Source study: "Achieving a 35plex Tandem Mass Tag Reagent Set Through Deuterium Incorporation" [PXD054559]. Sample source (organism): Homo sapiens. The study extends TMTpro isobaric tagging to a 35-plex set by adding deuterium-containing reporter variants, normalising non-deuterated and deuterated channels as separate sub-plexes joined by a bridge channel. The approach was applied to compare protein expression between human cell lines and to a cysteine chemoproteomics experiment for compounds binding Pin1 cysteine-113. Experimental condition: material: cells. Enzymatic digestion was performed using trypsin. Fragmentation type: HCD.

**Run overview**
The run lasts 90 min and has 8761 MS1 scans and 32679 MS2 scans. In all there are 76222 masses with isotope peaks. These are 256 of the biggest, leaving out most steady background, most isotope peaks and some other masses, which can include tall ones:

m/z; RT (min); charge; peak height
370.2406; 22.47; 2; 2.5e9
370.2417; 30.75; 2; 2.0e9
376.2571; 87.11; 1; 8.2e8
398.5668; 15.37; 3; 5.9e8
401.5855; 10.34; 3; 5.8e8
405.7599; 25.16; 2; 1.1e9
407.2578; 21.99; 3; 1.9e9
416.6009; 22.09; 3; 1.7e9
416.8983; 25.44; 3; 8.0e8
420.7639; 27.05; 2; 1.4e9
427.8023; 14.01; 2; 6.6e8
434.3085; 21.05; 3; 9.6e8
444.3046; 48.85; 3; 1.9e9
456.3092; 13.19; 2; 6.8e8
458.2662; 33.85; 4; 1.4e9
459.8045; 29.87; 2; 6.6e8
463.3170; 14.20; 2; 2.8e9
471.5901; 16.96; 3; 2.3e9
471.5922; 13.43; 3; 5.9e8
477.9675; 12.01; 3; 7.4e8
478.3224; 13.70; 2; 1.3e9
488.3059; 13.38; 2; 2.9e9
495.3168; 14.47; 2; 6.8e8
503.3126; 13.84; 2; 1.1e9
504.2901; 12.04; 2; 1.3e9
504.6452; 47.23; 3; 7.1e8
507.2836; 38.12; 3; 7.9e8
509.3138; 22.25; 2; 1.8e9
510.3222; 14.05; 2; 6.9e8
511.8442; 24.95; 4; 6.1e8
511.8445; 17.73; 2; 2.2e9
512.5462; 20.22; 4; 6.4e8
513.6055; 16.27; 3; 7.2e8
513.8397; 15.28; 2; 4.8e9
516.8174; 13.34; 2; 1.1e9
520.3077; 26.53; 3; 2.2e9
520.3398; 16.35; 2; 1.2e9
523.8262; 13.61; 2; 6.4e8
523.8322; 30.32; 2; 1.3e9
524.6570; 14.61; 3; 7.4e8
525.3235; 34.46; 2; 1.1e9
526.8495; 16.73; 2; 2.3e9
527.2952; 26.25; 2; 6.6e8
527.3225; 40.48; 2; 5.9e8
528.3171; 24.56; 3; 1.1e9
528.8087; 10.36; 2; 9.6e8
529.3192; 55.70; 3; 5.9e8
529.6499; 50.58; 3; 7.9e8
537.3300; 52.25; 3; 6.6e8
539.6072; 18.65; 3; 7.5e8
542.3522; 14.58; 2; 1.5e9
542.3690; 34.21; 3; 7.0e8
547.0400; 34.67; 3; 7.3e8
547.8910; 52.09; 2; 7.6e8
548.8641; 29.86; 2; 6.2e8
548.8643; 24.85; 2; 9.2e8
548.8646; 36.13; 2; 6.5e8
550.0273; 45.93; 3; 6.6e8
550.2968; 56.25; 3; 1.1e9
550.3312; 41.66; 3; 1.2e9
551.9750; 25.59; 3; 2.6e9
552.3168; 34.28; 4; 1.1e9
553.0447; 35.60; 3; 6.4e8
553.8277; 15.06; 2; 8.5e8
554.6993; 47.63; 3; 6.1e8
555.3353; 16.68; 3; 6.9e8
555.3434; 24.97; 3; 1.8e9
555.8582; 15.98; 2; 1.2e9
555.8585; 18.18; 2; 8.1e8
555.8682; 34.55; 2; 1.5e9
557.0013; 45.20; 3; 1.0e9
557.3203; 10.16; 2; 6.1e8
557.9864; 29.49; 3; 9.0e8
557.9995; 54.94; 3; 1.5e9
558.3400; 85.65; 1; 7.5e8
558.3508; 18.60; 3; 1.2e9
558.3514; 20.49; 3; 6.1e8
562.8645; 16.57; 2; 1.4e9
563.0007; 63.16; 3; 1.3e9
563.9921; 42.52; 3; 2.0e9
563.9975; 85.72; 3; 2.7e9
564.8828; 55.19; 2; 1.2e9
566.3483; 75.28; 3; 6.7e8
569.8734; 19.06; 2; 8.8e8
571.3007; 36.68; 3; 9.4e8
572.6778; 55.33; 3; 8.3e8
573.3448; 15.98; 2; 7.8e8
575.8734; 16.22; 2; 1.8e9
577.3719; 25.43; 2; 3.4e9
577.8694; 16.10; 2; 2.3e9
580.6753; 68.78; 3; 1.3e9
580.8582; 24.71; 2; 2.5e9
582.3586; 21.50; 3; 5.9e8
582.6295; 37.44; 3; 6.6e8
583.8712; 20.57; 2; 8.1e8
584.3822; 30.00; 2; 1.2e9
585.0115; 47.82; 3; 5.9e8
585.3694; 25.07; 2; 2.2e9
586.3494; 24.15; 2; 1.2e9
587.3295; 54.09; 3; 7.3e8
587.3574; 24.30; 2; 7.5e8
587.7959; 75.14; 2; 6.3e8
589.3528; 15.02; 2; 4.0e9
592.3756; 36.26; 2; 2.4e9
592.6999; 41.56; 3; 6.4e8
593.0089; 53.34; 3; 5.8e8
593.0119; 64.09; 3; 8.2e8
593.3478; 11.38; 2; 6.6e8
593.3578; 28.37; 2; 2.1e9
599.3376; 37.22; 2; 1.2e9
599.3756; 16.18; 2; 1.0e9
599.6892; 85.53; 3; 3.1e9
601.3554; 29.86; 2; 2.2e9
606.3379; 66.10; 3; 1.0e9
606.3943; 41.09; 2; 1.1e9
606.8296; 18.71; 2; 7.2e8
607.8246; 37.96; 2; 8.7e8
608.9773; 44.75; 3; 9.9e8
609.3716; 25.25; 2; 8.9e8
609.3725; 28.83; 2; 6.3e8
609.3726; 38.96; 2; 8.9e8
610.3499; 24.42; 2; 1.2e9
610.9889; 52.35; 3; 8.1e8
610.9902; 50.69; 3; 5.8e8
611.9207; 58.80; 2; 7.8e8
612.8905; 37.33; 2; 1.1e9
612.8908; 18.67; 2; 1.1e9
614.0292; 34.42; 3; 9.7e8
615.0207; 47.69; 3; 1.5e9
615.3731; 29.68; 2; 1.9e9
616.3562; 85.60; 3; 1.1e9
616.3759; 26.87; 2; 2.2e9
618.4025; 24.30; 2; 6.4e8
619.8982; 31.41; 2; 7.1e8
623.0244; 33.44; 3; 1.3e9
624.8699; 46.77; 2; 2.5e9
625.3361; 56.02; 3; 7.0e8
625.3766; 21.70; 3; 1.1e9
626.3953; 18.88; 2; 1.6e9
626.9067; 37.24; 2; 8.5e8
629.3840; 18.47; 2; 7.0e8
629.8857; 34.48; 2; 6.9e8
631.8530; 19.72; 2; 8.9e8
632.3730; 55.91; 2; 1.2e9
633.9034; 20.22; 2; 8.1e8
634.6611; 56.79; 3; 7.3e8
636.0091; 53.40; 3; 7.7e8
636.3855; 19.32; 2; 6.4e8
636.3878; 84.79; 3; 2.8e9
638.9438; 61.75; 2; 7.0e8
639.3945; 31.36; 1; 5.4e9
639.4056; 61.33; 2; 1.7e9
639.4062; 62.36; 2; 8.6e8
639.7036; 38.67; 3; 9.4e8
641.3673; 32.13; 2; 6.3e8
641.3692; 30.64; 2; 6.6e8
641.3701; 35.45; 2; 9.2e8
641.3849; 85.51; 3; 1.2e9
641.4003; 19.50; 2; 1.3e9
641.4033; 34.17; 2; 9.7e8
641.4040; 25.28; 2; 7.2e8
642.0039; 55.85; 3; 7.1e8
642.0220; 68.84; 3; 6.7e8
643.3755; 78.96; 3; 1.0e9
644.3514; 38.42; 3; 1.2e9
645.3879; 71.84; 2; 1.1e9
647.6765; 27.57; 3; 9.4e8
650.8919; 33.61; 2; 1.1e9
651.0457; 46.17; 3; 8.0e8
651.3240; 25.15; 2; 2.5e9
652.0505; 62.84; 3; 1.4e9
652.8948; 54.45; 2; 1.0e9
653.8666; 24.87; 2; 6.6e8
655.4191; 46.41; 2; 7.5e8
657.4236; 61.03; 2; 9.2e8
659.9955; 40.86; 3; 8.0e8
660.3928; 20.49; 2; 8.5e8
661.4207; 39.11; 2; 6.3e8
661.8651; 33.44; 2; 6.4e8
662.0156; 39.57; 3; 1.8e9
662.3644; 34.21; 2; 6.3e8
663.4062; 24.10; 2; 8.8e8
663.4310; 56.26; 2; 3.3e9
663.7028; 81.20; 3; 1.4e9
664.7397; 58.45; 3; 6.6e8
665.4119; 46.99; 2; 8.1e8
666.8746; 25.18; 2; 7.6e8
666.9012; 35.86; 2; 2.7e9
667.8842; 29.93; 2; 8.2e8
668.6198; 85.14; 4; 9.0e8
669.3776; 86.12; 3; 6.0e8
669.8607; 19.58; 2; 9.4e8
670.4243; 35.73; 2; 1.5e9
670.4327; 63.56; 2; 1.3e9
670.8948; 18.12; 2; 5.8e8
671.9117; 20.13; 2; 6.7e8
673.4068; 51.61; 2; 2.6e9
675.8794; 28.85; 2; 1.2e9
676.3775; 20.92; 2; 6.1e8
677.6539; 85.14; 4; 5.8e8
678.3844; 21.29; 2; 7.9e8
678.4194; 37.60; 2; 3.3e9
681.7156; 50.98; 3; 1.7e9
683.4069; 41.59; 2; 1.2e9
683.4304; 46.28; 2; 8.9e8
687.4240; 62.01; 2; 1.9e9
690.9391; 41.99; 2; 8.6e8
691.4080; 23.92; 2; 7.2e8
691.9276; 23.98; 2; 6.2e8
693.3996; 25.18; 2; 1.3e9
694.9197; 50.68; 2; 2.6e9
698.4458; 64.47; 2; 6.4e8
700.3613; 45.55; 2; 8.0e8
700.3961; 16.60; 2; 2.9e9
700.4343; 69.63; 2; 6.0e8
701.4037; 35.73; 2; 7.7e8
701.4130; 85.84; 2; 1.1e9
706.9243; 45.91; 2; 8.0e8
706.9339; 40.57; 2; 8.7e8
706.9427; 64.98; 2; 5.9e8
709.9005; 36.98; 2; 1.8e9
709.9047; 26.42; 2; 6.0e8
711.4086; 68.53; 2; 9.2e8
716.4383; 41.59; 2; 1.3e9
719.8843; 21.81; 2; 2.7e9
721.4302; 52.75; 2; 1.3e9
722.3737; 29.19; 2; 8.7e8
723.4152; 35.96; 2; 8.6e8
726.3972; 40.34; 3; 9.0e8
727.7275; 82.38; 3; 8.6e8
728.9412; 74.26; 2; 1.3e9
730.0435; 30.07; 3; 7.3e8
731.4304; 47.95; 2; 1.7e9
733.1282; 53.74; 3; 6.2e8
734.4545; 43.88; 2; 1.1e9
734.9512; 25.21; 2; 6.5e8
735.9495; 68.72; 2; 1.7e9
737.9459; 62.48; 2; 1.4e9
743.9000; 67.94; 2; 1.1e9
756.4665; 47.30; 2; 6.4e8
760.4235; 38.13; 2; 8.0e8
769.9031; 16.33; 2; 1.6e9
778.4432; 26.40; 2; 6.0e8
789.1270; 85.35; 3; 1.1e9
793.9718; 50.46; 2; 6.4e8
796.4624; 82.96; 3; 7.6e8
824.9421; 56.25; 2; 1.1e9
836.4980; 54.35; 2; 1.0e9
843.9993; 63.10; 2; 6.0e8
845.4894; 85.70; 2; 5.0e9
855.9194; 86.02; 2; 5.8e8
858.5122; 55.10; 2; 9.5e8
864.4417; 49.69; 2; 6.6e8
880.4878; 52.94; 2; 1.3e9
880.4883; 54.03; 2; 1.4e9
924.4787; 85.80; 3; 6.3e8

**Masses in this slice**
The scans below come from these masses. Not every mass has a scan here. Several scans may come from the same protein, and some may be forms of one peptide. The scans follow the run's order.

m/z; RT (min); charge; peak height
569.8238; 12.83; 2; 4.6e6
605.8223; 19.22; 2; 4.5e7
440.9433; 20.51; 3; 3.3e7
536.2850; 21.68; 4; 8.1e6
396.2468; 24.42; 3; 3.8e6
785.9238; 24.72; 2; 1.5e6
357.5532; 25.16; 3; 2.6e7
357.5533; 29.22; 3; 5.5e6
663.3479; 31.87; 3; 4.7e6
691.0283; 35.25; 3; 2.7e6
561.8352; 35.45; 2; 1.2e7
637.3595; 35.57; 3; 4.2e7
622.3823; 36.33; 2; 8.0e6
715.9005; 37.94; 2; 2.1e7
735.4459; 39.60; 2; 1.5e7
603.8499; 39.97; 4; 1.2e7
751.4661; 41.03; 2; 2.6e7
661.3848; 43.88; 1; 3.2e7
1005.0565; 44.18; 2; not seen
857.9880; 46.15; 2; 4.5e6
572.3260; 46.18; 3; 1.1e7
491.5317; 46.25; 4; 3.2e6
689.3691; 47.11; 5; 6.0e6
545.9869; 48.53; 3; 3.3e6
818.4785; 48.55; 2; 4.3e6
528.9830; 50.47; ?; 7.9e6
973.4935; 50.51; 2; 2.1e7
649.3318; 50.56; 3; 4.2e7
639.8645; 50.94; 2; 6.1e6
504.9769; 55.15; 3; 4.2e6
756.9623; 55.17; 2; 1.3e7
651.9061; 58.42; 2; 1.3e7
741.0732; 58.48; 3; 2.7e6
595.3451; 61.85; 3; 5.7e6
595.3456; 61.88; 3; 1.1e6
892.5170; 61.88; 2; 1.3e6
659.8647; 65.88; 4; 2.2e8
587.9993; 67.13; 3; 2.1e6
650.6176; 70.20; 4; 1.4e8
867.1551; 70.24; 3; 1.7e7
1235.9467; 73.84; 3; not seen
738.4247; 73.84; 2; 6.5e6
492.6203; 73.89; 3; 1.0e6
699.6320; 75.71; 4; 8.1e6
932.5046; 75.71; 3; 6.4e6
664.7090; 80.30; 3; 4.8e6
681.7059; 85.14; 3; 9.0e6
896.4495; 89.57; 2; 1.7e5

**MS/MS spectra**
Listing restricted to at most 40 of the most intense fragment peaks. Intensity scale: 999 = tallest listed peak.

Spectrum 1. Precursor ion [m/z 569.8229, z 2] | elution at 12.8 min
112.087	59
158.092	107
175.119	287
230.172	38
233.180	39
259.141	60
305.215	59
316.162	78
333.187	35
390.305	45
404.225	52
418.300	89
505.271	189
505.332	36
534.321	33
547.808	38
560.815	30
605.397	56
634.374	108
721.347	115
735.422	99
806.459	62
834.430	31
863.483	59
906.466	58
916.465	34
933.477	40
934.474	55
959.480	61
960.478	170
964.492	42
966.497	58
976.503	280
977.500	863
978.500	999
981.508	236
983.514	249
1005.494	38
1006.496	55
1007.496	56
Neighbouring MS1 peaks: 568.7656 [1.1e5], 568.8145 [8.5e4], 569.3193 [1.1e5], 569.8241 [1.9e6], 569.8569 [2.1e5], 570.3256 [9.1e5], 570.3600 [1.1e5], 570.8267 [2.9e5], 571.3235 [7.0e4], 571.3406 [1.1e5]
First choice: [+304.2071]-ISETAGTR (secure)
Ions assigned:
y1 175.119
y3 333.187
y4 404.225
y5 505.271
y7 721.347
b1 418.300
b2 505.332
b3 634.374
b4 735.422
b5 806.459
b6 863.483
y1-NH3 158.092
y2-NH3 259.141
y3-NH3 316.162
a1 390.305
parent-H2O^2+ 560.815
Imm-R-NH3 112.087
intact tag 305.215

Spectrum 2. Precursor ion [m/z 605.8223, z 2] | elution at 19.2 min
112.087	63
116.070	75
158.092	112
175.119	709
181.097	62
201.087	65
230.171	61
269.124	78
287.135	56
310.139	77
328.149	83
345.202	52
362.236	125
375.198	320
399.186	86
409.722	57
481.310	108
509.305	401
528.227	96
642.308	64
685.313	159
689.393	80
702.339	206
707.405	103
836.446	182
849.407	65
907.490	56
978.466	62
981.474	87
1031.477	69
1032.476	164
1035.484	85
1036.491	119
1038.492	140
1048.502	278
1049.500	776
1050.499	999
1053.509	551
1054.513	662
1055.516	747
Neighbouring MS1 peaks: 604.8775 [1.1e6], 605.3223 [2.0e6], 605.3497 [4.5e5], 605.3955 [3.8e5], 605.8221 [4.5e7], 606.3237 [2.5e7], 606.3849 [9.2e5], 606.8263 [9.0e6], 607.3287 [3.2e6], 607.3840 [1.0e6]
First choice: [+304.2071]-GFPTEAER (secure)
Ions assigned:
y1 175.119
y3 375.198
y6 702.339
y7 849.407
b1 362.236
b2 509.305
b4 707.405
b5 836.446
b6 907.490
y1-NH3 158.092
y2-NH3 287.135
y6-NH3 685.313
b4-H2O 689.393
a2 481.310
int(PTE-H2O) 310.139
int(PTE) 328.149
int(PTEA) 399.186
int(PTEAE) 528.227
Imm-R-NH3 112.087

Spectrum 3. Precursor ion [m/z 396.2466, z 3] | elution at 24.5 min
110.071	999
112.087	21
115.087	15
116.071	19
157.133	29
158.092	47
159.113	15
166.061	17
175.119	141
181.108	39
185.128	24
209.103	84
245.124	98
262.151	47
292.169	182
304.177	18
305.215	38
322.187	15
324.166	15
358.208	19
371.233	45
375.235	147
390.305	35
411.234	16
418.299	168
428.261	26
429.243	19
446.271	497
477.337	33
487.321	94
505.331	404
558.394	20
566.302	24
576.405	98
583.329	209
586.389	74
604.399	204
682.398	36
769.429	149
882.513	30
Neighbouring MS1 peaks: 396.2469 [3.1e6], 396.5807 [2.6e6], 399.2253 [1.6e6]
First choice: [+304.2071]-LSVHALSR (secure)
Ions assigned:
y1 175.119
y2 262.151
y3 375.235
y4 446.271
y5 583.329
y5^2+ 292.169
y6 682.398
y7 769.429
b1 418.299
b2 505.331
b3 604.399
b4^2+ 371.233
y1-NH3 158.092
y2-NH3 245.124
y3-NH3 358.208
y4-H2O 428.261
y4-NH3 429.243
y5-NH3 566.302
b2-H2O 487.321
b3-H2O 586.389
a1 390.305
a2 477.337
a3 576.405
int(AL-CO) 157.133
int(HA-CO) 181.108
int(AL) 185.128
int(HA) 209.103
int(HAL) 322.187
int(SVH) 324.166
Imm-H 110.071
Imm-R-NH3 112.087
intact tag 305.215

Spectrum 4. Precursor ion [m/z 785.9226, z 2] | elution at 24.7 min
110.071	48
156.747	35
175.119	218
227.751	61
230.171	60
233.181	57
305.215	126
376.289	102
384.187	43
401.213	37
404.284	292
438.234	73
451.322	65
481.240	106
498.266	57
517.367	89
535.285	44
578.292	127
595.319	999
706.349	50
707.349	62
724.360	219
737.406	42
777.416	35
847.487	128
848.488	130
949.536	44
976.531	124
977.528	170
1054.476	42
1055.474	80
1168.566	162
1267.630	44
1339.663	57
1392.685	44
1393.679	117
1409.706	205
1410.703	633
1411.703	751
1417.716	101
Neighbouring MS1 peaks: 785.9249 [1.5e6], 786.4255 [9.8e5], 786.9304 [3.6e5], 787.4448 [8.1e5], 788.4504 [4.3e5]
First choice: [+304.2071]-VLGTGDEPPPER (secure)
Ions assigned:
y1 175.119
y3 401.213
y4 498.266
y5 595.319
y6 724.360
y10 1054.476
b1 404.284
b2 517.367
b6 847.487
b7 976.531
y3-NH3 384.187
y4-NH3 481.240
y5-NH3 578.292
y6-H2O 706.349
a1 376.289
parent-NH3^2+ 777.416
intact tag 305.215
b6 isotope 848.488

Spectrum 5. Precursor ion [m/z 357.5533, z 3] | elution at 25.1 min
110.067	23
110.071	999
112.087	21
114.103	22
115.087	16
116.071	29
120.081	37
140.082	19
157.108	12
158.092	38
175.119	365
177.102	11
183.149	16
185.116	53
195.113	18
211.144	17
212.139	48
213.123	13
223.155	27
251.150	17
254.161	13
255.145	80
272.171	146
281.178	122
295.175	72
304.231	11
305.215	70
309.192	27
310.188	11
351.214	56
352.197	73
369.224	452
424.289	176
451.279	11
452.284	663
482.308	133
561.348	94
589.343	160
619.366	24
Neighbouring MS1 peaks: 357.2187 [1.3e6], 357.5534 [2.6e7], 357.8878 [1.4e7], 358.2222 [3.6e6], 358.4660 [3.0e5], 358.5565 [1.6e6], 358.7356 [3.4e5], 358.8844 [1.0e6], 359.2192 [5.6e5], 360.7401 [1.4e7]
First choice: [+42.0106]-APPLAPLPPR (outside chance); or [+304.2071]-DAPLPPR via the M+1 peak (outside chance)
Different peptides fit this precursor.
Ions assigned, taking the likeliest candidate:
y1 175.119
y2 272.171
y3 369.224
y3^2+ 185.116
y4 482.308
y1-H2O 157.108
y1-NH3 158.092
y2-H2O 254.161
y2-NH3 255.145
y3-H2O 351.214
y3-NH3 352.197
Imm-R-NH3 112.087

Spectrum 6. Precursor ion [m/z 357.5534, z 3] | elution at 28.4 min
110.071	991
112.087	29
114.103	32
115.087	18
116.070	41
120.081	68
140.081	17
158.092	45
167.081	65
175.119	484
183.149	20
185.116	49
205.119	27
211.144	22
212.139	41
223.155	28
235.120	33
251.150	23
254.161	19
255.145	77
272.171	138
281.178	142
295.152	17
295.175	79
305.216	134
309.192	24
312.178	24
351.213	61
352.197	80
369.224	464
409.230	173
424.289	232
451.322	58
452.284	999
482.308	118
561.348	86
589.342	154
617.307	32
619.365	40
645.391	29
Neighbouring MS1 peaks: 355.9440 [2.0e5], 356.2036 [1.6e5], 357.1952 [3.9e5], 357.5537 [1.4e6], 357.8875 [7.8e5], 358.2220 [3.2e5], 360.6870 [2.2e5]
First choice: [+42.0106]-APPLAPLPPR (outside chance)
Ions assigned:
y1 175.119
y2 272.171
y3 369.224
y3^2+ 185.116
y4 482.308
y1-NH3 158.092
y2-H2O 254.161
y2-NH3 255.145
y3-H2O 351.213
y3-NH3 352.197
Imm-R-NH3 112.087

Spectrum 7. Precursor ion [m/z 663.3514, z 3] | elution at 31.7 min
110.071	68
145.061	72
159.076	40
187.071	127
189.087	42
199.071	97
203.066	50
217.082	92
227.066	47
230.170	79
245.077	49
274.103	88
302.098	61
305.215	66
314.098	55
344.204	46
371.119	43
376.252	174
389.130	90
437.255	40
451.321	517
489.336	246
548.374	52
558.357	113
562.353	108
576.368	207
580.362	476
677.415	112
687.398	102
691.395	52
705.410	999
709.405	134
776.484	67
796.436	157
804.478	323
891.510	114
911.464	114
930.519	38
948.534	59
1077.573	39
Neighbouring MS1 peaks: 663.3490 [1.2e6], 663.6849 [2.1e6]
First choice: [+304.2071]-ALSEVSGEDSEEK[+304.2071] (secure)
Ions assigned:
y1 451.321
y2 580.362
y3 709.405
y4 796.436
y5 911.464
b1 376.252
b2 489.336
b3 576.368
b4 705.410
b5 804.478
b6 891.510
b7 948.534
b8 1077.573
y2-H2O 562.353
y3-H2O 691.395
b3-H2O 558.357
b4-H2O 687.398
b7-H2O 930.519
a3 548.374
a4 677.415
a5 776.484
int(SG) 145.061
int(GE-CO) 159.076
int(GE) 187.071
int(SE-CO) 189.087
int(SE-H2O) 199.071
int(DS) 203.066
int(SE) 217.082
int(ED-H2O) 227.066
int(ED) 245.077
int(SGE) 274.103
int(GED) 302.098
int(SGED) 389.130
intact tag 305.215

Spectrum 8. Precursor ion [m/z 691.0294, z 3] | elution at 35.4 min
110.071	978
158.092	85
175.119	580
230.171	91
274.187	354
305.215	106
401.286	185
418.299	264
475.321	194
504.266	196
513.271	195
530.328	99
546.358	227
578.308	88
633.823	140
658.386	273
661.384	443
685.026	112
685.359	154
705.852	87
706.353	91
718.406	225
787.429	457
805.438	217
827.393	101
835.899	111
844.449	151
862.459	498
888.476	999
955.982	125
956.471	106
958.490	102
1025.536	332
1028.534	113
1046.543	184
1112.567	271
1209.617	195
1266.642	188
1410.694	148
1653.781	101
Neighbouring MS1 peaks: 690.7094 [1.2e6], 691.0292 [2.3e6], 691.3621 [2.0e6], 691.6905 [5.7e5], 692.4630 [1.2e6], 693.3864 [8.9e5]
First choice: [+304.2071]-LGADGSGPSHTEQELLR (secure)
Ions assigned:
y1 175.119
y3 401.286
y4 530.328
y5 658.386
y6 787.429
y7 888.476
y8 1025.536
y8^2+ 513.271
y9 1112.567
y10 1209.617
y11 1266.642
y11^2+ 633.823
y13 1410.694
y13^2+ 705.852
y16 1653.781
y16^2+ 827.393
b1 418.299
b2 475.321
b3 546.358
b4 661.384
b5 718.406
b6 805.438
b7 862.459
b9 1046.543
b14^2+ 835.899
y1-NH3 158.092
y8-H2O^2+ 504.266
b7-H2O 844.449
b9-H2O 1028.534
parent-H2O^3+ 685.026
parent-NH3^3+ 685.359
Imm-H 110.071
intact tag 305.215
y13^2+ isotope 706.353

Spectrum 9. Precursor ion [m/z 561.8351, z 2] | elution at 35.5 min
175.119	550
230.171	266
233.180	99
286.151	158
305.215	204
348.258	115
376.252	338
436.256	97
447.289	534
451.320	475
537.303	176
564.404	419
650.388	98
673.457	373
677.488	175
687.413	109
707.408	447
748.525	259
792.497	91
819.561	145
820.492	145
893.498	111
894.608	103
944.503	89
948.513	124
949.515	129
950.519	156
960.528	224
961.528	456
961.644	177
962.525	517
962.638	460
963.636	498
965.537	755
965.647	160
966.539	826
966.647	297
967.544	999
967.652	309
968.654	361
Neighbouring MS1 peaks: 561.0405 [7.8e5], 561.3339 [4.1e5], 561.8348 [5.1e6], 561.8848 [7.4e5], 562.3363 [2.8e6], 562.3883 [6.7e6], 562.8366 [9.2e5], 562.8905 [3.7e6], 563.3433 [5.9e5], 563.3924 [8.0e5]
First choice: [+304.2071]-MTLGLQR (probable)
Ions assigned:
y1 175.119
y6 687.413
b1 436.256
b2 537.303
b3 650.388
b4 707.408
b5 820.492
y2-NH3 286.151
a5 792.497
intact tag 305.215

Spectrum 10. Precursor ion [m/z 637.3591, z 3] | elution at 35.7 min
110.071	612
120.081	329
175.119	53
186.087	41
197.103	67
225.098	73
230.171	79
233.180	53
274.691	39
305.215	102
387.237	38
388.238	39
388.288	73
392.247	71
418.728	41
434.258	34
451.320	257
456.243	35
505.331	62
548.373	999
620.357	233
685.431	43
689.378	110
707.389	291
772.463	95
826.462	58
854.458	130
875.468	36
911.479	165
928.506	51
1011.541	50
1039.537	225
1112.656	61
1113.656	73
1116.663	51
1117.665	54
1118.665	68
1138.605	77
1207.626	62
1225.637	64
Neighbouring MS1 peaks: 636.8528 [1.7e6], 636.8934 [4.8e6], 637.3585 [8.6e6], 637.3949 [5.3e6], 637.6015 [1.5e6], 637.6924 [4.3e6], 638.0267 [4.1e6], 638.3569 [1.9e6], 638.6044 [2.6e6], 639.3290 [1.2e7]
First choice: [+304.2071]-SIDSFGQVSHPK[+304.2071] (secure)
Ions assigned:
y1 451.320
y2 548.373
y2^2+ 274.691
y3 685.431
y4 772.463
b1 392.247
b2 505.331
b3 620.357
b4 707.389
b5 854.458
b6 911.479
b7 1039.537
b8 1138.605
b9 1225.637
b4-H2O 689.378
b9-H2O 1207.626
a5 826.462
a7 1011.541
int(GQ) 186.087
int(SH-CO) 197.103
int(SH) 225.098
Imm-H 110.071
Imm-F 120.081
intact tag 305.215

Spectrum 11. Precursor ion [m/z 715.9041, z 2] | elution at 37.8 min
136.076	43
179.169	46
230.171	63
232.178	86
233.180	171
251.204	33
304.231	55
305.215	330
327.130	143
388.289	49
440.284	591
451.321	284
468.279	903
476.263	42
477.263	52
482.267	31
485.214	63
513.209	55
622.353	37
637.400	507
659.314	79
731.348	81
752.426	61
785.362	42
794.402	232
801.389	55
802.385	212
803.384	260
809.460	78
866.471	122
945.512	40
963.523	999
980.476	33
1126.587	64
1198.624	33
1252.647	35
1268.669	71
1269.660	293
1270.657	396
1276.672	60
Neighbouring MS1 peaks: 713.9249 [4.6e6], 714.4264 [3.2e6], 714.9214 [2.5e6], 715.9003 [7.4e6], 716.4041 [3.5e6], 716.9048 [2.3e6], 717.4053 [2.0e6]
First choice: [+304.2071]-YPGGDWK[+304.2071] (secure)
Ions assigned:
y1 451.321
y2 637.400
y3 752.426
y5 866.471
y6 963.523
y6^2+ 482.267
b1 468.279
b3 622.353
b5 794.402
b6 980.476
y6-H2O 945.512
a1 440.284
int(PGGD) 327.130
int(PGGDW) 513.209
Imm-Y 136.076
intact tag 305.215

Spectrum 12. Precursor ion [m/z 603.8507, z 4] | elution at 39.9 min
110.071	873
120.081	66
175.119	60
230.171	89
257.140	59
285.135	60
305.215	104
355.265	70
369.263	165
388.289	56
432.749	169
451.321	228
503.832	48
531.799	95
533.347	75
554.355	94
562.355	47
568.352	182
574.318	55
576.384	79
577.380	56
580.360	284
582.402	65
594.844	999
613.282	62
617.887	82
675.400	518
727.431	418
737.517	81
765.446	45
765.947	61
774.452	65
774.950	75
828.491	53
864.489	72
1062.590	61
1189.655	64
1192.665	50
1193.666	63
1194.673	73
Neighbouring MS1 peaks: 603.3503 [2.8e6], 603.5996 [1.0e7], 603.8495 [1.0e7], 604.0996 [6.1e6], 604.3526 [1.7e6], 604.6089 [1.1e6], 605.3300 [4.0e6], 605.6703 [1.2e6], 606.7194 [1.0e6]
First choice: [+304.2071]-K[+304.2071]PATEVDPTHFEK[+304.2071] via the M+1 peak (secure)
Ions assigned:
y1 451.321
y2 580.360
y3 727.431
y4 864.489
y4^2+ 432.749
y6 1062.590
y6^2+ 531.799
b1 737.517
b1^2+ 369.263
b4^2+ 503.832
b5^2+ 568.352
b6^2+ 617.887
b7^2+ 675.400
b9^2+ 774.452
y2-H2O 562.355
b9-H2O^2+ 765.446
int(HF-CO) 257.140
int(HF) 285.135
int(PATEVD) 613.282
Imm-H 110.071
Imm-F 120.081
intact tag 305.215
b9-H2O^2+ isotope 765.947
b9^2+ isotope 774.950

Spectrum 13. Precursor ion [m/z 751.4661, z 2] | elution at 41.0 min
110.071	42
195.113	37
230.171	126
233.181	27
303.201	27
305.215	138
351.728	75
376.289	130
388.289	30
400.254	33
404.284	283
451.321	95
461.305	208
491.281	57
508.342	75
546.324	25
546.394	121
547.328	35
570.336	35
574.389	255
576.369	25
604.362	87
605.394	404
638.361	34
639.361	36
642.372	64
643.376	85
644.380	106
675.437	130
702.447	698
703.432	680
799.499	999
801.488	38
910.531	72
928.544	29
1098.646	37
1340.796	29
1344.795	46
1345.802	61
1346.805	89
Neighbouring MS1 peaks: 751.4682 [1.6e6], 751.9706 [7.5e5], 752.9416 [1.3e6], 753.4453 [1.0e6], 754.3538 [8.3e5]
First choice: [+304.2071]-VGLEPPPGK[+304.2071] (secure)
Ions assigned:
y1 451.321
y2 508.342
y3 605.394
y4 702.447
y4^2+ 351.728
y5 799.499
y5^2+ 400.254
y6 928.544
y8 1098.646
b1 404.284
b2 461.305
b3 574.389
b4 703.432
y6-H2O 910.531
a1 376.289
a3 546.394
a4 675.437
int(PP) 195.113
intact tag 305.215

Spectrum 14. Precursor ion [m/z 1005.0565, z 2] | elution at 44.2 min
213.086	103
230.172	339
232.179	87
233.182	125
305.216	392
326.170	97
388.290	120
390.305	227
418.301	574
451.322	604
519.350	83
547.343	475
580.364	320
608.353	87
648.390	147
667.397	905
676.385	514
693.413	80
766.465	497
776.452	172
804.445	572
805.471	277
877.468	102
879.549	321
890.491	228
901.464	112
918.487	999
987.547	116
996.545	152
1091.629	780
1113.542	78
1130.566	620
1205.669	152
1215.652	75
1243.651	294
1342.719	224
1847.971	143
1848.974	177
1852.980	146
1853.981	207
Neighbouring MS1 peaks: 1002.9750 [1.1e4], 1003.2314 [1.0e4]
First choice: [+304.2071]-LEEQNPDIVSEK[+304.2071] (secure)
Ions assigned:
y1 451.322
y2 580.364
y3 667.397
y4 766.465
y5 879.549
y7 1091.629
y8 1205.669
b1 418.301
b2 547.343
b3 676.385
b4 804.445
b5 918.487
b7 1130.566
b8 1243.651
b9 1342.719
b5-NH3 901.464
b7-NH3 1113.542
a1 390.305
a2 519.350
a3 648.390
a4 776.452
a5 890.491
a8 1215.652
parent-NH3^2+ 996.545
int(PD) 213.086
int(PDI) 326.170
intact tag 305.216

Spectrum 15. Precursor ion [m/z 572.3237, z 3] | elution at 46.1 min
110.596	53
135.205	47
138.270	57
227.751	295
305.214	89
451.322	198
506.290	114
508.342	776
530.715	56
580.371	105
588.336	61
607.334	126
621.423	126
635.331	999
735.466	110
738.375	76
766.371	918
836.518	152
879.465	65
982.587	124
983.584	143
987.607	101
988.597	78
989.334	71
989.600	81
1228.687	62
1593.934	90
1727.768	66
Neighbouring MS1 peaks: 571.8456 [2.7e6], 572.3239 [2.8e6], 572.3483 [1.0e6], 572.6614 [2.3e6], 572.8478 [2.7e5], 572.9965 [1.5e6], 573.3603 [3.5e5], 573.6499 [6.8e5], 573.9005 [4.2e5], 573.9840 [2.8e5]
First choice: [+304.2071]-SNEMITNLGK[+304.2071] (probable)
Ions assigned:
y1 451.322
y2 508.342
y3 621.423
y4 735.466
y5 836.518
b2 506.290
b3 635.331
b4 766.371
b5 879.465
a3 607.334
a4 738.375
intact tag 305.214

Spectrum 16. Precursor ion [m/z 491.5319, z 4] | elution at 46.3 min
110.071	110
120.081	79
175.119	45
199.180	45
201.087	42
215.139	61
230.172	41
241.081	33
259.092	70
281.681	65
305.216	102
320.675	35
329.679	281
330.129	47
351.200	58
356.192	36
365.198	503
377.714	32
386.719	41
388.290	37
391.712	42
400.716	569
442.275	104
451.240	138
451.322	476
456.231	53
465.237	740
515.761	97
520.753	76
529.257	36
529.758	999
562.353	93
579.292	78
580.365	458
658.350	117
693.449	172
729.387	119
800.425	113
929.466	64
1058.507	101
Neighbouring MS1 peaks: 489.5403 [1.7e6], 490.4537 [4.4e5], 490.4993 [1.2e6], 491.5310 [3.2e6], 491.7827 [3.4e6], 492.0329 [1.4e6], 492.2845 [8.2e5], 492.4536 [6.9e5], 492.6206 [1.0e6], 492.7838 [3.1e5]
First choice: [+304.2071]-HTDAAEEVLLEK[+304.2071] (secure)
Ions assigned:
y1 451.322
y2 580.365
y3 693.449
b1 442.275
b3 658.350
b3^2+ 329.679
b4 729.387
b4^2+ 365.198
b5 800.425
b5^2+ 400.716
b6 929.466
b6^2+ 465.237
b7 1058.507
b7^2+ 529.758
b8^2+ 579.292
y2-H2O 562.353
y2-H2O^2+ 281.681
b3-H2O^2+ 320.675
b4-H2O^2+ 356.192
b5-H2O^2+ 391.712
b6-H2O^2+ 456.231
b7-H2O^2+ 520.753
int(AE) 201.087
int(EE-H2O) 241.081
int(EE) 259.092
int(AEE) 330.129
Imm-H 110.071
intact tag 305.216

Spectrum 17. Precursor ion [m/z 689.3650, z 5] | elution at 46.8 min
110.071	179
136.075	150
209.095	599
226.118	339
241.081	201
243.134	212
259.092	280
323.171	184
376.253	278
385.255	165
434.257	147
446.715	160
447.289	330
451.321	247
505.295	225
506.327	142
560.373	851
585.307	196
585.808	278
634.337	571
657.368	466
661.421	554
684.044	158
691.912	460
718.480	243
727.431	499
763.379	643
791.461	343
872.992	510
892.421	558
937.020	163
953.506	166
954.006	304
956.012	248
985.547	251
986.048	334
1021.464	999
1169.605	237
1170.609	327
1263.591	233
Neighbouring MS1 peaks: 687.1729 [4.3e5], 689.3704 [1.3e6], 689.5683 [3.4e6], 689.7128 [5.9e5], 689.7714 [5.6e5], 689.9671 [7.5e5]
First choice: [+304.2071]-EAEEEELEIPPQYQAGGSGIHRPVAK[+304.2071] (secure)
Ions assigned:
y1 451.321
y4 718.480
y6^2+ 506.327
y11^2+ 691.912
y12^2+ 727.431
y13^2+ 791.461
y14^2+ 872.992
y15^2+ 937.020
y16^2+ 985.547
y16^3+ 657.368
b1 434.257
b2 505.295
b3 634.337
b4 763.379
b5 892.421
b6 1021.464
b8 1263.591
int(PQ) 226.118
int(EE-H2O) 241.081
int(EL) 243.134
int(EE) 259.092
int(PPQ) 323.171
Imm-H 110.071
Imm-Y 136.075
y16^2+ isotope 986.048

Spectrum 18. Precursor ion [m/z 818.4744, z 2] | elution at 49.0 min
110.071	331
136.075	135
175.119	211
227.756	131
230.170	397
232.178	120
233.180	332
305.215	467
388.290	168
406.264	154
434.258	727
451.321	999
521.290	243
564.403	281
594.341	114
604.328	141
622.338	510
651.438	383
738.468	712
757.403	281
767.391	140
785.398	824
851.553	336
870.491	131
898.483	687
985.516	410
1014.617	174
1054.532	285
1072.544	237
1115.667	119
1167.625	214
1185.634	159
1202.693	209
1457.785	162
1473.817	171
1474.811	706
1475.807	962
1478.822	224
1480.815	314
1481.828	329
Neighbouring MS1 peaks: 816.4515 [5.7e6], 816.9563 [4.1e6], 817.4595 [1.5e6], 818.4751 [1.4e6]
First choice: [+304.2071]-ESTYLSSLK[+304.2071] (secure)
Ions assigned:
y1 451.321
y2 564.403
y3 651.438
y4 738.468
y5 851.553
y6 1014.617
y7 1115.667
y8 1202.693
b1 434.258
b2 521.290
b3 622.338
b4 785.398
b5 898.483
b6 985.516
b7 1072.544
b8 1185.634
b3-H2O 604.328
b4-H2O 767.391
b7-H2O 1054.532
b8-H2O 1167.625
a1 406.264
a3 594.341
a4 757.403
a5 870.491
Imm-Y 136.075
intact tag 305.215

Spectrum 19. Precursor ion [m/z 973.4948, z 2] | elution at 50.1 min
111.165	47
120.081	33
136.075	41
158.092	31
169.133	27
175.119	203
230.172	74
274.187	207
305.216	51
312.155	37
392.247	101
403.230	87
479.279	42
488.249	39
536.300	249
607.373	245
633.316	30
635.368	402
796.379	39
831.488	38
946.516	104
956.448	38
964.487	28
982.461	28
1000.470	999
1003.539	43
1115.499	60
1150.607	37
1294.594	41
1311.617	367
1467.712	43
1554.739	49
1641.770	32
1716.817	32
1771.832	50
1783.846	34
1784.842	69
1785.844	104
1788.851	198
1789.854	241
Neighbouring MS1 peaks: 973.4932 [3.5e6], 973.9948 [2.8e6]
First choice: [+304.2071]-SSGVPVDGFYTEEVR (secure)
Ions assigned:
y1 175.119
y2 274.187
y3 403.230
y5 633.316
y6 796.379
y8 1000.470
y9 1115.499
y11 1311.617
y13 1467.712
y14 1554.739
b1 392.247
b2 479.279
b3 536.300
b4 635.368
b6 831.488
b7 946.516
b8 1003.539
b9 1150.607
y1-NH3 158.092
y8-H2O 982.461
y11-NH3 1294.594
a4 607.373
parent-H2O^2+ 964.487
int(PVD) 312.155
Imm-F 120.081
Imm-Y 136.075
intact tag 305.216

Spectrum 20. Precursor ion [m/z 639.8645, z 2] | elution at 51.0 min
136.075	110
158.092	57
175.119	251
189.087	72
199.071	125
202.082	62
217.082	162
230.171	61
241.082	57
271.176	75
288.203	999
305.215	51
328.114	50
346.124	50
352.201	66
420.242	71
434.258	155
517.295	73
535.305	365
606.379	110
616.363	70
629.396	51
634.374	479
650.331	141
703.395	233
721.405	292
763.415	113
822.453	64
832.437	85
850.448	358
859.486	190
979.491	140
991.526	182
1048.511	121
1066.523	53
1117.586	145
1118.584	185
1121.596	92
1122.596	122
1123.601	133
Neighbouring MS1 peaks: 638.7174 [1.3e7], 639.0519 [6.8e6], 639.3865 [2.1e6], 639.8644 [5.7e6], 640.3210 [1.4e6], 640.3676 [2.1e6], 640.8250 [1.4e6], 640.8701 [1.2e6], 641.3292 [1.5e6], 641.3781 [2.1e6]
First choice: [+304.2071]-DTELLDLR (secure)
Ions assigned:
y1 175.119
y2 288.203
y5 629.396
y7 859.486
b1 420.242
b3 650.331
b4 763.415
b6 991.526
y1-NH3 158.092
y2-NH3 271.176
intact tag 305.215

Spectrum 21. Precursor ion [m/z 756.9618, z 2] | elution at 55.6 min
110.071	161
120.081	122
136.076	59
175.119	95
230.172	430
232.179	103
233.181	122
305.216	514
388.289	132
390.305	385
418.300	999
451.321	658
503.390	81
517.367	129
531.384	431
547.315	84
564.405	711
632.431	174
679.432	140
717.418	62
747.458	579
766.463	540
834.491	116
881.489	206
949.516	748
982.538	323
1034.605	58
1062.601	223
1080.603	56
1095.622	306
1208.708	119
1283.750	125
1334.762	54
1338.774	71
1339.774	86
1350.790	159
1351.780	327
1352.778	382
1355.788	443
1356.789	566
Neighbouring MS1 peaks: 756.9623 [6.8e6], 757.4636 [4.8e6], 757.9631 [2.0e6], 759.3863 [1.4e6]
First choice: [+304.2071]-LLTDSDLK[+304.2071] (secure)
Ions assigned:
y1 451.321
y2 564.405
y3 679.432
y4 766.463
y5 881.489
y6 982.538
y7 1095.622
b1 418.300
b2 531.384
b3 632.431
b4 747.458
b5 834.491
b6 949.516
b7 1062.601
a1 390.305
a2 503.390
a7 1034.605
intact tag 305.216

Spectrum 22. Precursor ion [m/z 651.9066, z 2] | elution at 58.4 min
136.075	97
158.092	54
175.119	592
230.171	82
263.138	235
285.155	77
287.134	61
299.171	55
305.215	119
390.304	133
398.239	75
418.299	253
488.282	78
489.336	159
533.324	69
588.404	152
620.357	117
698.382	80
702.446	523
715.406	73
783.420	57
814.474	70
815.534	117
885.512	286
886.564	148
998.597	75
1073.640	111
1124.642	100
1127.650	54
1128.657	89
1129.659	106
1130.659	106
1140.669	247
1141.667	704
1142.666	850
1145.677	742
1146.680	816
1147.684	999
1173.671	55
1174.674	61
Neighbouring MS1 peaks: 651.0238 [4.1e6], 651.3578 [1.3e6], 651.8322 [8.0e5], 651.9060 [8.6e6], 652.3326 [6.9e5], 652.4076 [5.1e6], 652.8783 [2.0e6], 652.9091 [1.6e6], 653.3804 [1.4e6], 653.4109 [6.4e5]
First choice: [+304.2071]-IAVNIALER (secure)
Ions assigned:
y1 175.119
y4 488.282
y6 715.406
y7 814.474
y8 885.512
b1 418.299
b2 489.336
b3 588.404
b4 702.446
b5 815.534
b6 886.564
y1-NH3 158.092
y2-NH3 287.134
y6-NH3 698.382
a1 390.304
int(AVN) 285.155
int(NIA) 299.171
int(AVNI) 398.239
intact tag 305.215

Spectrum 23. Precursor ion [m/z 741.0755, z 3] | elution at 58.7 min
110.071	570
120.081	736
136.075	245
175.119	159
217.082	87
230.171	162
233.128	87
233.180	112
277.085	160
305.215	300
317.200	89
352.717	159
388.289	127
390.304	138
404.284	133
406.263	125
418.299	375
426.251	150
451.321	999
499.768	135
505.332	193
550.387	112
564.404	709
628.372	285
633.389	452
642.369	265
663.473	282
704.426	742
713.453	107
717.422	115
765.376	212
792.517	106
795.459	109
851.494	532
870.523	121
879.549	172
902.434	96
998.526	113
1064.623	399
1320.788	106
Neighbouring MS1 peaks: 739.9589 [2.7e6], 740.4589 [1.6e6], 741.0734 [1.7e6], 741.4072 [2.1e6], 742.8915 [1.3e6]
First choice: [+304.2071]-TVQAFM[+15.9949]EGSASEVLK[+304.2071] (secure)
Ions assigned:
y1 451.321
y2 564.404
y3 663.473
y4 792.517
y5 879.549
b1 406.263
b2 505.332
b3 633.389
b4 704.426
b5 851.494
b6 998.526
int(SE) 217.082
int(M[+15.9949]E) 277.085
Imm-F 120.081
intact tag 305.215

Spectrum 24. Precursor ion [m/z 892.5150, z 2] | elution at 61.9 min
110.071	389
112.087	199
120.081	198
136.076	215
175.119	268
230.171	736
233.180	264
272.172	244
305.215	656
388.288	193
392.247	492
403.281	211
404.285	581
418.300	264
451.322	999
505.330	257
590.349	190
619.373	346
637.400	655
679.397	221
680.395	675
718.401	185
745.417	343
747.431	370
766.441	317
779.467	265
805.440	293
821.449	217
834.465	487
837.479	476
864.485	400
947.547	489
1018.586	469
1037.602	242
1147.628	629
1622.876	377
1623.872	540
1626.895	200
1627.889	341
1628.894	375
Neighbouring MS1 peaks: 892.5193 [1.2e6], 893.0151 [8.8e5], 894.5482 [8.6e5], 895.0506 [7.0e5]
First choice: [+304.2071]-SLNQSLAEWK[+304.2071] (secure)
Ions assigned:
y1 451.322
y2 637.400
y3 766.441
y4 837.479
y6 1037.602
b1 392.247
b2 505.330
b3 619.373
b4 747.431
b5 834.465
b6 947.547
b7 1018.586
b8 1147.628
intact tag 305.215

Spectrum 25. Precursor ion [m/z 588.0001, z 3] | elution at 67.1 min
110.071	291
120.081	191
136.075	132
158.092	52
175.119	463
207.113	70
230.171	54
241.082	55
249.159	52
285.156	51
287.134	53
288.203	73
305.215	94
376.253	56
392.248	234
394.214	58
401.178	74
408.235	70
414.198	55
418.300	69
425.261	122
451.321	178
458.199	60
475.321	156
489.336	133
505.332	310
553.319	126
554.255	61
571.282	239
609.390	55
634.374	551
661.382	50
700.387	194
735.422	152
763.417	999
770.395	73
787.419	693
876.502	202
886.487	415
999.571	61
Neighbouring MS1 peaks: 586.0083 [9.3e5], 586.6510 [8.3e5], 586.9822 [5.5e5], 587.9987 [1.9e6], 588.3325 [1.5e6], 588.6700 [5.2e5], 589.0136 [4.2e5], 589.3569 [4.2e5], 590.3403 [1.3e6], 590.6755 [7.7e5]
First choice: [+304.2071]-SIEEIVSFQHLR (secure)
Ions assigned:
y1 175.119
y2 288.203
y3 425.261
y4 553.319
y5 700.387
y6 787.419
y6^2+ 394.214
y7 886.487
y8 999.571
b1 392.248
b2 505.332
b3 634.374
b4 763.417
b5 876.502
y1-NH3 158.092
y3-NH3 408.235
y6-NH3 770.395
a4 735.422
Imm-H 110.071
Imm-F 120.081
intact tag 305.215

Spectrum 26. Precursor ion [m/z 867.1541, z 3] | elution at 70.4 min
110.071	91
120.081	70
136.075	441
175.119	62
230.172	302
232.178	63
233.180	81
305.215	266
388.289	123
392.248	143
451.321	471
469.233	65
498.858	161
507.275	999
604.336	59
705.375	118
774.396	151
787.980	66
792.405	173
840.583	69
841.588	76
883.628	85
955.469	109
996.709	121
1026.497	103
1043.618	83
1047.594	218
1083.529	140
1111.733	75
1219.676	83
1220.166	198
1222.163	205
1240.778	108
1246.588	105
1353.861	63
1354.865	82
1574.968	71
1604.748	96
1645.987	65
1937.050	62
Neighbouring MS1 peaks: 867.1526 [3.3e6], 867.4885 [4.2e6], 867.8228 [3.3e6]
First choice: [+304.2071]-SDPTSYAGYIEDLK[+304.2071]K[+304.2071] (secure)
Ions assigned:
y1 451.321
y2 883.628
y3 996.709
y3^2+ 498.858
y4 1111.733
y5 1240.778
y6 1353.861
b1 392.248
b2 507.275
b4 705.375
b5 792.405
b6 955.469
b8 1083.529
b9 1246.588
b5-H2O 774.396
Imm-Y 136.075
intact tag 305.215
y6 isotope 1354.865

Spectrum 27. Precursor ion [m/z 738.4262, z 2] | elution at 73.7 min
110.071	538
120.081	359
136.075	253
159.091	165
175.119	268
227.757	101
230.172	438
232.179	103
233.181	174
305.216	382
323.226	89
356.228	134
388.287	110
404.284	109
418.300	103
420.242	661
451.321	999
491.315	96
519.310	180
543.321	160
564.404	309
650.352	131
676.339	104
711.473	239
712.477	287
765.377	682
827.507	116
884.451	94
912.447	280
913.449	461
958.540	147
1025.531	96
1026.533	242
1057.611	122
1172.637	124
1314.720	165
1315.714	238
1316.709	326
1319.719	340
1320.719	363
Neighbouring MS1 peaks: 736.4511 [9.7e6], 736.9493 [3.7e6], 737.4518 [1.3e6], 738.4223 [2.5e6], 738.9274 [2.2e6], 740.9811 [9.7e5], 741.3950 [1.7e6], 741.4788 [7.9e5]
First choice: [+304.2071]-DVMDFIK[+304.2071] (secure)
Ions assigned:
y1 451.321
y2 564.404
y3 711.473
b1 420.242
b2 519.310
b3 650.352
b4 765.377
b5 912.447
b6 1025.531
a2 491.315
a5 884.451
Imm-F 120.081
intact tag 305.216

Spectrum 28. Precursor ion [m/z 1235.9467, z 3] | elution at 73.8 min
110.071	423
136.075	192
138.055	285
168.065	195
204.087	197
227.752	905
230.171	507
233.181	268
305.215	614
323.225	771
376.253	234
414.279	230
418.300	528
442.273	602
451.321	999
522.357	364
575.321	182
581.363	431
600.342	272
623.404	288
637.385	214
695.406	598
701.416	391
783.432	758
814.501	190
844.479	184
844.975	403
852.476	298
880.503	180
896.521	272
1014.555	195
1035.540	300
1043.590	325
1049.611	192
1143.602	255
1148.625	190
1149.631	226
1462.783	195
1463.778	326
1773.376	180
First choice: [+304.2071]-LYNPENIYLSEHGGGAGNNWASGFSQGEK[+304.2071] via the M+1 peak (favoured)
Ions assigned:
y1 451.321
y3 637.385
y5 852.476
y8 1143.602
b1 418.300
b2 581.363
b3 695.406
b6 1035.540
b7 1148.625
Imm-H 110.071
Imm-Y 136.075
intact tag 305.215
b7 isotope 1149.631

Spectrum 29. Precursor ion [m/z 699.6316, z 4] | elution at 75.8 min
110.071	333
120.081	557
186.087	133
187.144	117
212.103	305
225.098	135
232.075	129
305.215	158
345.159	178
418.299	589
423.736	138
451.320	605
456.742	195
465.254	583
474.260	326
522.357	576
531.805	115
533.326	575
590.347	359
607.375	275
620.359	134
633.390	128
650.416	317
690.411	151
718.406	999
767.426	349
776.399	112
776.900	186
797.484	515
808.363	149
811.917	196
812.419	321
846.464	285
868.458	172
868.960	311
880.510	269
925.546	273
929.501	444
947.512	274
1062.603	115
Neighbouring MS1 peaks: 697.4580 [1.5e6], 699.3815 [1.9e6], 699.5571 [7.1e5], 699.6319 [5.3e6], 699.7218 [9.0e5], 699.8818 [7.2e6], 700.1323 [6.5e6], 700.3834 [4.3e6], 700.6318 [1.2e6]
First choice: [+304.2071]-IDGQQTIIAC[+57.0215]IESHQFQAK[+304.2071] (secure)
Ions assigned:
y1 451.320
y2 522.357
y3 650.416
y4 797.484
y5 925.546
y6 1062.603
y6^2+ 531.805
y10^2+ 776.399
y11^2+ 811.917
y12^2+ 868.458
b1 418.299
b2 533.326
b3 590.347
b4 718.406
b5 846.464
b6 947.512
y3-NH3 633.390
b6-H2O 929.501
a4 690.411
int(GQ) 186.087
int(SH) 225.098
int(AC[+57.0215]) 232.075
int(IAC[+57.0215]) 345.159
Imm-H 110.071
Imm-F 120.081
intact tag 305.215
y10^2+ isotope 776.900
y11^2+ isotope 812.419
y12^2+ isotope 868.960

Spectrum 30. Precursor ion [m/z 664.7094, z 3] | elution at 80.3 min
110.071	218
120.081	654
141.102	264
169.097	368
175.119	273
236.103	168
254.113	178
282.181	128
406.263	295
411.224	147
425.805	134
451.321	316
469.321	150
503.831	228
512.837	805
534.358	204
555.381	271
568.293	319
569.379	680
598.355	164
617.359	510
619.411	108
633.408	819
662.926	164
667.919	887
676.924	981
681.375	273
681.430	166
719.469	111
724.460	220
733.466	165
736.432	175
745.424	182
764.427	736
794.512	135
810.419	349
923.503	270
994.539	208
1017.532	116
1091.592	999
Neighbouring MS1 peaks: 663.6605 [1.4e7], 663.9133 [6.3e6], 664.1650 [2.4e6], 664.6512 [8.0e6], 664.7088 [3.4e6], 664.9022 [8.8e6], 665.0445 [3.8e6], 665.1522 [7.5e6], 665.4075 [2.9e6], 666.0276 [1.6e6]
First choice: [+304.2071]-TPNFPSSVLFM[+15.9949]K[+304.2071] (secure)
Ions assigned:
y1 451.321
y2 598.355
y3 745.424
b1 406.263
b3 617.359
b4 764.427
y2-CH4SO 534.358
y3-CH4SO 681.430
y4-CH4SO 794.512
b7-H2O 1017.532
a4 736.432
Imm-F 120.081

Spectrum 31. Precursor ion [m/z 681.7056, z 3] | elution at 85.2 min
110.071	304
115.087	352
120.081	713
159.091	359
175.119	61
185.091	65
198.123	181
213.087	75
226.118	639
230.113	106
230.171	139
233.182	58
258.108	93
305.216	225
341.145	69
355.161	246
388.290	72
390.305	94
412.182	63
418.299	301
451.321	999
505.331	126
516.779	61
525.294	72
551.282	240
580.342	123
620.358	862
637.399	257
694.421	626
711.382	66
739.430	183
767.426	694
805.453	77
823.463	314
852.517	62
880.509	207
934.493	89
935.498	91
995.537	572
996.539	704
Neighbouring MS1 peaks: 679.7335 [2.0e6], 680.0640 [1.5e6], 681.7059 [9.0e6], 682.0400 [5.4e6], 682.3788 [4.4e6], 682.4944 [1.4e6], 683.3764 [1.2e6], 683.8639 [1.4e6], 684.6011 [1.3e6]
First choice: [+304.2071]-LSDFIDPQEGWK[+304.2071] (secure)
Ions assigned:
y1 451.321
y2 637.399
y3 694.421
y4 823.463
b1 418.299
b2 505.331
b3 620.358
b4 767.426
b5 880.509
b6 995.537
y4-H2O 805.453
y5-NH3 934.493
a1 390.305
a4 739.430
a5 852.517
int(DP-CO) 185.091
int(PQ-CO) 198.123
int(DP) 213.087
int(PQ) 226.118
int(QE-CO) 230.113
int(QE) 258.108
int(DPQ) 341.145
int(PQE) 355.161
int(PQEG) 412.182
Imm-F 120.081
Imm-W 159.091
intact tag 305.216
y5-NH3 isotope 935.498
b6 isotope 996.539

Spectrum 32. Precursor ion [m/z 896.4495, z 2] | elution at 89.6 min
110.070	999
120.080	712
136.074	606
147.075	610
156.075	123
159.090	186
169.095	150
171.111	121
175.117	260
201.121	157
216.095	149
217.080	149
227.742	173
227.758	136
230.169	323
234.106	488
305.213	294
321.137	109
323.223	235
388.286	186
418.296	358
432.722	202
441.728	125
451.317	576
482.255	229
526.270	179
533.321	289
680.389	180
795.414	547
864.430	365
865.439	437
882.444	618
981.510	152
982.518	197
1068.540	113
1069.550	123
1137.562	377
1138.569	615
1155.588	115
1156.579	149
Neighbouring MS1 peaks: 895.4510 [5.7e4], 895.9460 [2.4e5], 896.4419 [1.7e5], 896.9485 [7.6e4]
First choice: not identified

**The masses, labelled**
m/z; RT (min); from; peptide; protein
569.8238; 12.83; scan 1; [+304.2071]-ISETAGTR; NAB2
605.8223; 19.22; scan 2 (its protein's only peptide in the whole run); [+304.2071]-GFPTEAER; TTC27 (rests on one peptide)
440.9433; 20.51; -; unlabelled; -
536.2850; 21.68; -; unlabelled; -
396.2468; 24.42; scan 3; [+304.2071]-LSVHALSR; DNAJC13
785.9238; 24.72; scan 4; [+304.2071]-VLGTGDEPPPER; MYOF
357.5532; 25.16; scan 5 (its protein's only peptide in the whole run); [+42.0106]-APPLAPLPPR (only a guess); ZNF764 (or a close relative), if the peptide is right (rests on one peptide)
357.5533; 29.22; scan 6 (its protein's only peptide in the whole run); [+42.0106]-APPLAPLPPR (only a guess); ZNF764 (or a close relative), if the peptide is right (rests on one peptide)
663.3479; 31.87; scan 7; [+304.2071]-ALSEVSGEDSEEK[+304.2071]; LRRC8C
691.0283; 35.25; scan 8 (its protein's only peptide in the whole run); [+304.2071]-LGADGSGPSHTEQELLR; MARF1 (rests on one peptide)
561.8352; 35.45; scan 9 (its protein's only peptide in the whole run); [+304.2071]-MTLGLQR; ZC4H2 (rests on one peptide)
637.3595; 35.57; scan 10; [+304.2071]-SIDSFGQVSHPK[+304.2071]; SPATS2
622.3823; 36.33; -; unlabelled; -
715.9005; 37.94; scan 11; [+304.2071]-YPGGDWK[+304.2071]; MYOF
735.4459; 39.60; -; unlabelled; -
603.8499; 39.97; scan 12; [+304.2071]-K[+304.2071]PATEVDPTHFEK[+304.2071] via the M+1 peak; JAK1
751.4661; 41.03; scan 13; [+304.2071]-VGLEPPPGK[+304.2071]; NTPCR
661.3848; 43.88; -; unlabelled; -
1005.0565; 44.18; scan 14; [+304.2071]-LEEQNPDIVSEK[+304.2071]; JAK1
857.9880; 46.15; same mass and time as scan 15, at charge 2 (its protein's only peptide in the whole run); [+304.2071]-SNEMITNLGK[+304.2071]; TRMT1L (rests on one peptide)
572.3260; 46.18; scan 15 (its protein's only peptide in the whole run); [+304.2071]-SNEMITNLGK[+304.2071]; TRMT1L (rests on one peptide)
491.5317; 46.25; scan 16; [+304.2071]-HTDAAEEVLLEK[+304.2071]; HIBCH
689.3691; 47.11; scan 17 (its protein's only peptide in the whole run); [+304.2071]-EAEEEELEIPPQYQAGGSGIHRPVAK[+304.2071]; RRP12 (rests on one peptide)
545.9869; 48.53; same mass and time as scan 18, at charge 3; [+304.2071]-ESTYLSSLK[+304.2071]; NAB2
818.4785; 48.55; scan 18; [+304.2071]-ESTYLSSLK[+304.2071]; NAB2
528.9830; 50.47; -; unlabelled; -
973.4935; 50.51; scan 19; [+304.2071]-SSGVPVDGFYTEEVR; NTPCR
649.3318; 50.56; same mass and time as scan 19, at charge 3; [+304.2071]-SSGVPVDGFYTEEVR; NTPCR
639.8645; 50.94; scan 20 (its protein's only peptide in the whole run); [+304.2071]-DTELLDLR; NAV1 (rests on one peptide)
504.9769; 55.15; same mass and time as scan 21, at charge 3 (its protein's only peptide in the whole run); [+304.2071]-LLTDSDLK[+304.2071]; PALS2 (rests on one peptide)
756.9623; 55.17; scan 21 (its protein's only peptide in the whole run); [+304.2071]-LLTDSDLK[+304.2071]; PALS2 (rests on one peptide)
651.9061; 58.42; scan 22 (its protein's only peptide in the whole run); [+304.2071]-IAVNIALER; YTHDC2 (rests on one peptide)
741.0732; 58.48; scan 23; [+304.2071]-TVQAFM[+15.9949]EGSASEVLK[+304.2071]; SPATS2
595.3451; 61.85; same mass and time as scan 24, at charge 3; [+304.2071]-SLNQSLAEWK[+304.2071]; ATP1B3
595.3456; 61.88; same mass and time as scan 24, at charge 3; [+304.2071]-SLNQSLAEWK[+304.2071]; ATP1B3
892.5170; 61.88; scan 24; [+304.2071]-SLNQSLAEWK[+304.2071]; ATP1B3
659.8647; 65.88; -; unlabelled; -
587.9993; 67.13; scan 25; [+304.2071]-SIEEIVSFQHLR; LRRC8C
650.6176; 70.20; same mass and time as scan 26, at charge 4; [+304.2071]-SDPTSYAGYIEDLK[+304.2071]K[+304.2071]; ATP1B3
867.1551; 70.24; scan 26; [+304.2071]-SDPTSYAGYIEDLK[+304.2071]K[+304.2071]; ATP1B3
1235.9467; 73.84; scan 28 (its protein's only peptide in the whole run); [+304.2071]-LYNPENIYLSEHGGGAGNNWASGFSQGEK[+304.2071] via the M+1 peak (uncertain); TUBG2 (or a close relative), if the peptide is right (rests on one peptide)
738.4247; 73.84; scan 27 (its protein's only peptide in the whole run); [+304.2071]-DVMDFIK[+304.2071]; ZZEF1 (rests on one peptide)
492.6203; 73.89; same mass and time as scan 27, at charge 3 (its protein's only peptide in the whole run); [+304.2071]-DVMDFIK[+304.2071]; ZZEF1 (rests on one peptide)
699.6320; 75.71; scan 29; [+304.2071]-IDGQQTIIAC[+57.0215]IESHQFQAK[+304.2071]; CAPZA2
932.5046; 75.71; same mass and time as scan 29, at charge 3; [+304.2071]-IDGQQTIIAC[+57.0215]IESHQFQAK[+304.2071]; CAPZA2
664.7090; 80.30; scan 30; [+304.2071]-TPNFPSSVLFM[+15.9949]K[+304.2071]; MYOF
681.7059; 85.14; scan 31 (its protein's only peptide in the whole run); [+304.2071]-LSDFIDPQEGWK[+304.2071]; IRAK4 (rests on one peptide)
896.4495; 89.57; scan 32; unlabelled; -

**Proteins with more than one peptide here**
- Scans 1 and 18: 2 peptides of NGFI-A-binding protein 2 (NAB2, Q15742). These scans cover residues 130-137 and 353-361 of its 525 residues.
- Scans 4, 11 and 30: 3 peptides of Myoferlin (MYOF, Q9NZM1). These scans cover residues 322-333, 941-947 and 1349-1360 of its 2061 residues.
- Scans 7 and 25: 2 peptides of Volume-regulated anion channel subunit LRRC8C (LRRC8C, Q8TDW0). These scans cover residues 174-186 and 626-637 of its 803 residues.
- Scans 10 and 23: 2 peptides of Spermatogenesis-associated serine-rich protein 2 (SPATS2, Q86XZ4). These scans cover residues 65-79 and 364-375 of its 545 residues.
- Scans 12 and 14: 2 peptides of Tyrosine-protein kinase JAK1 (JAK1, P23458). These scans cover residues 848-872 of its 1154 residues.
- Scans 13 and 19: 2 peptides of Cancer-related nucleoside-triphosphatase (NTPCR, Q9BSD7). These scans cover residues 28-42 and 65-73 of its 190 residues.
- Scans 24 and 26: 2 peptides of Sodium/potassium-transporting ATPase subunit beta-3 (ATP1B3, P54709). These scans cover residues 8-17 and 98-112 of its 279 residues.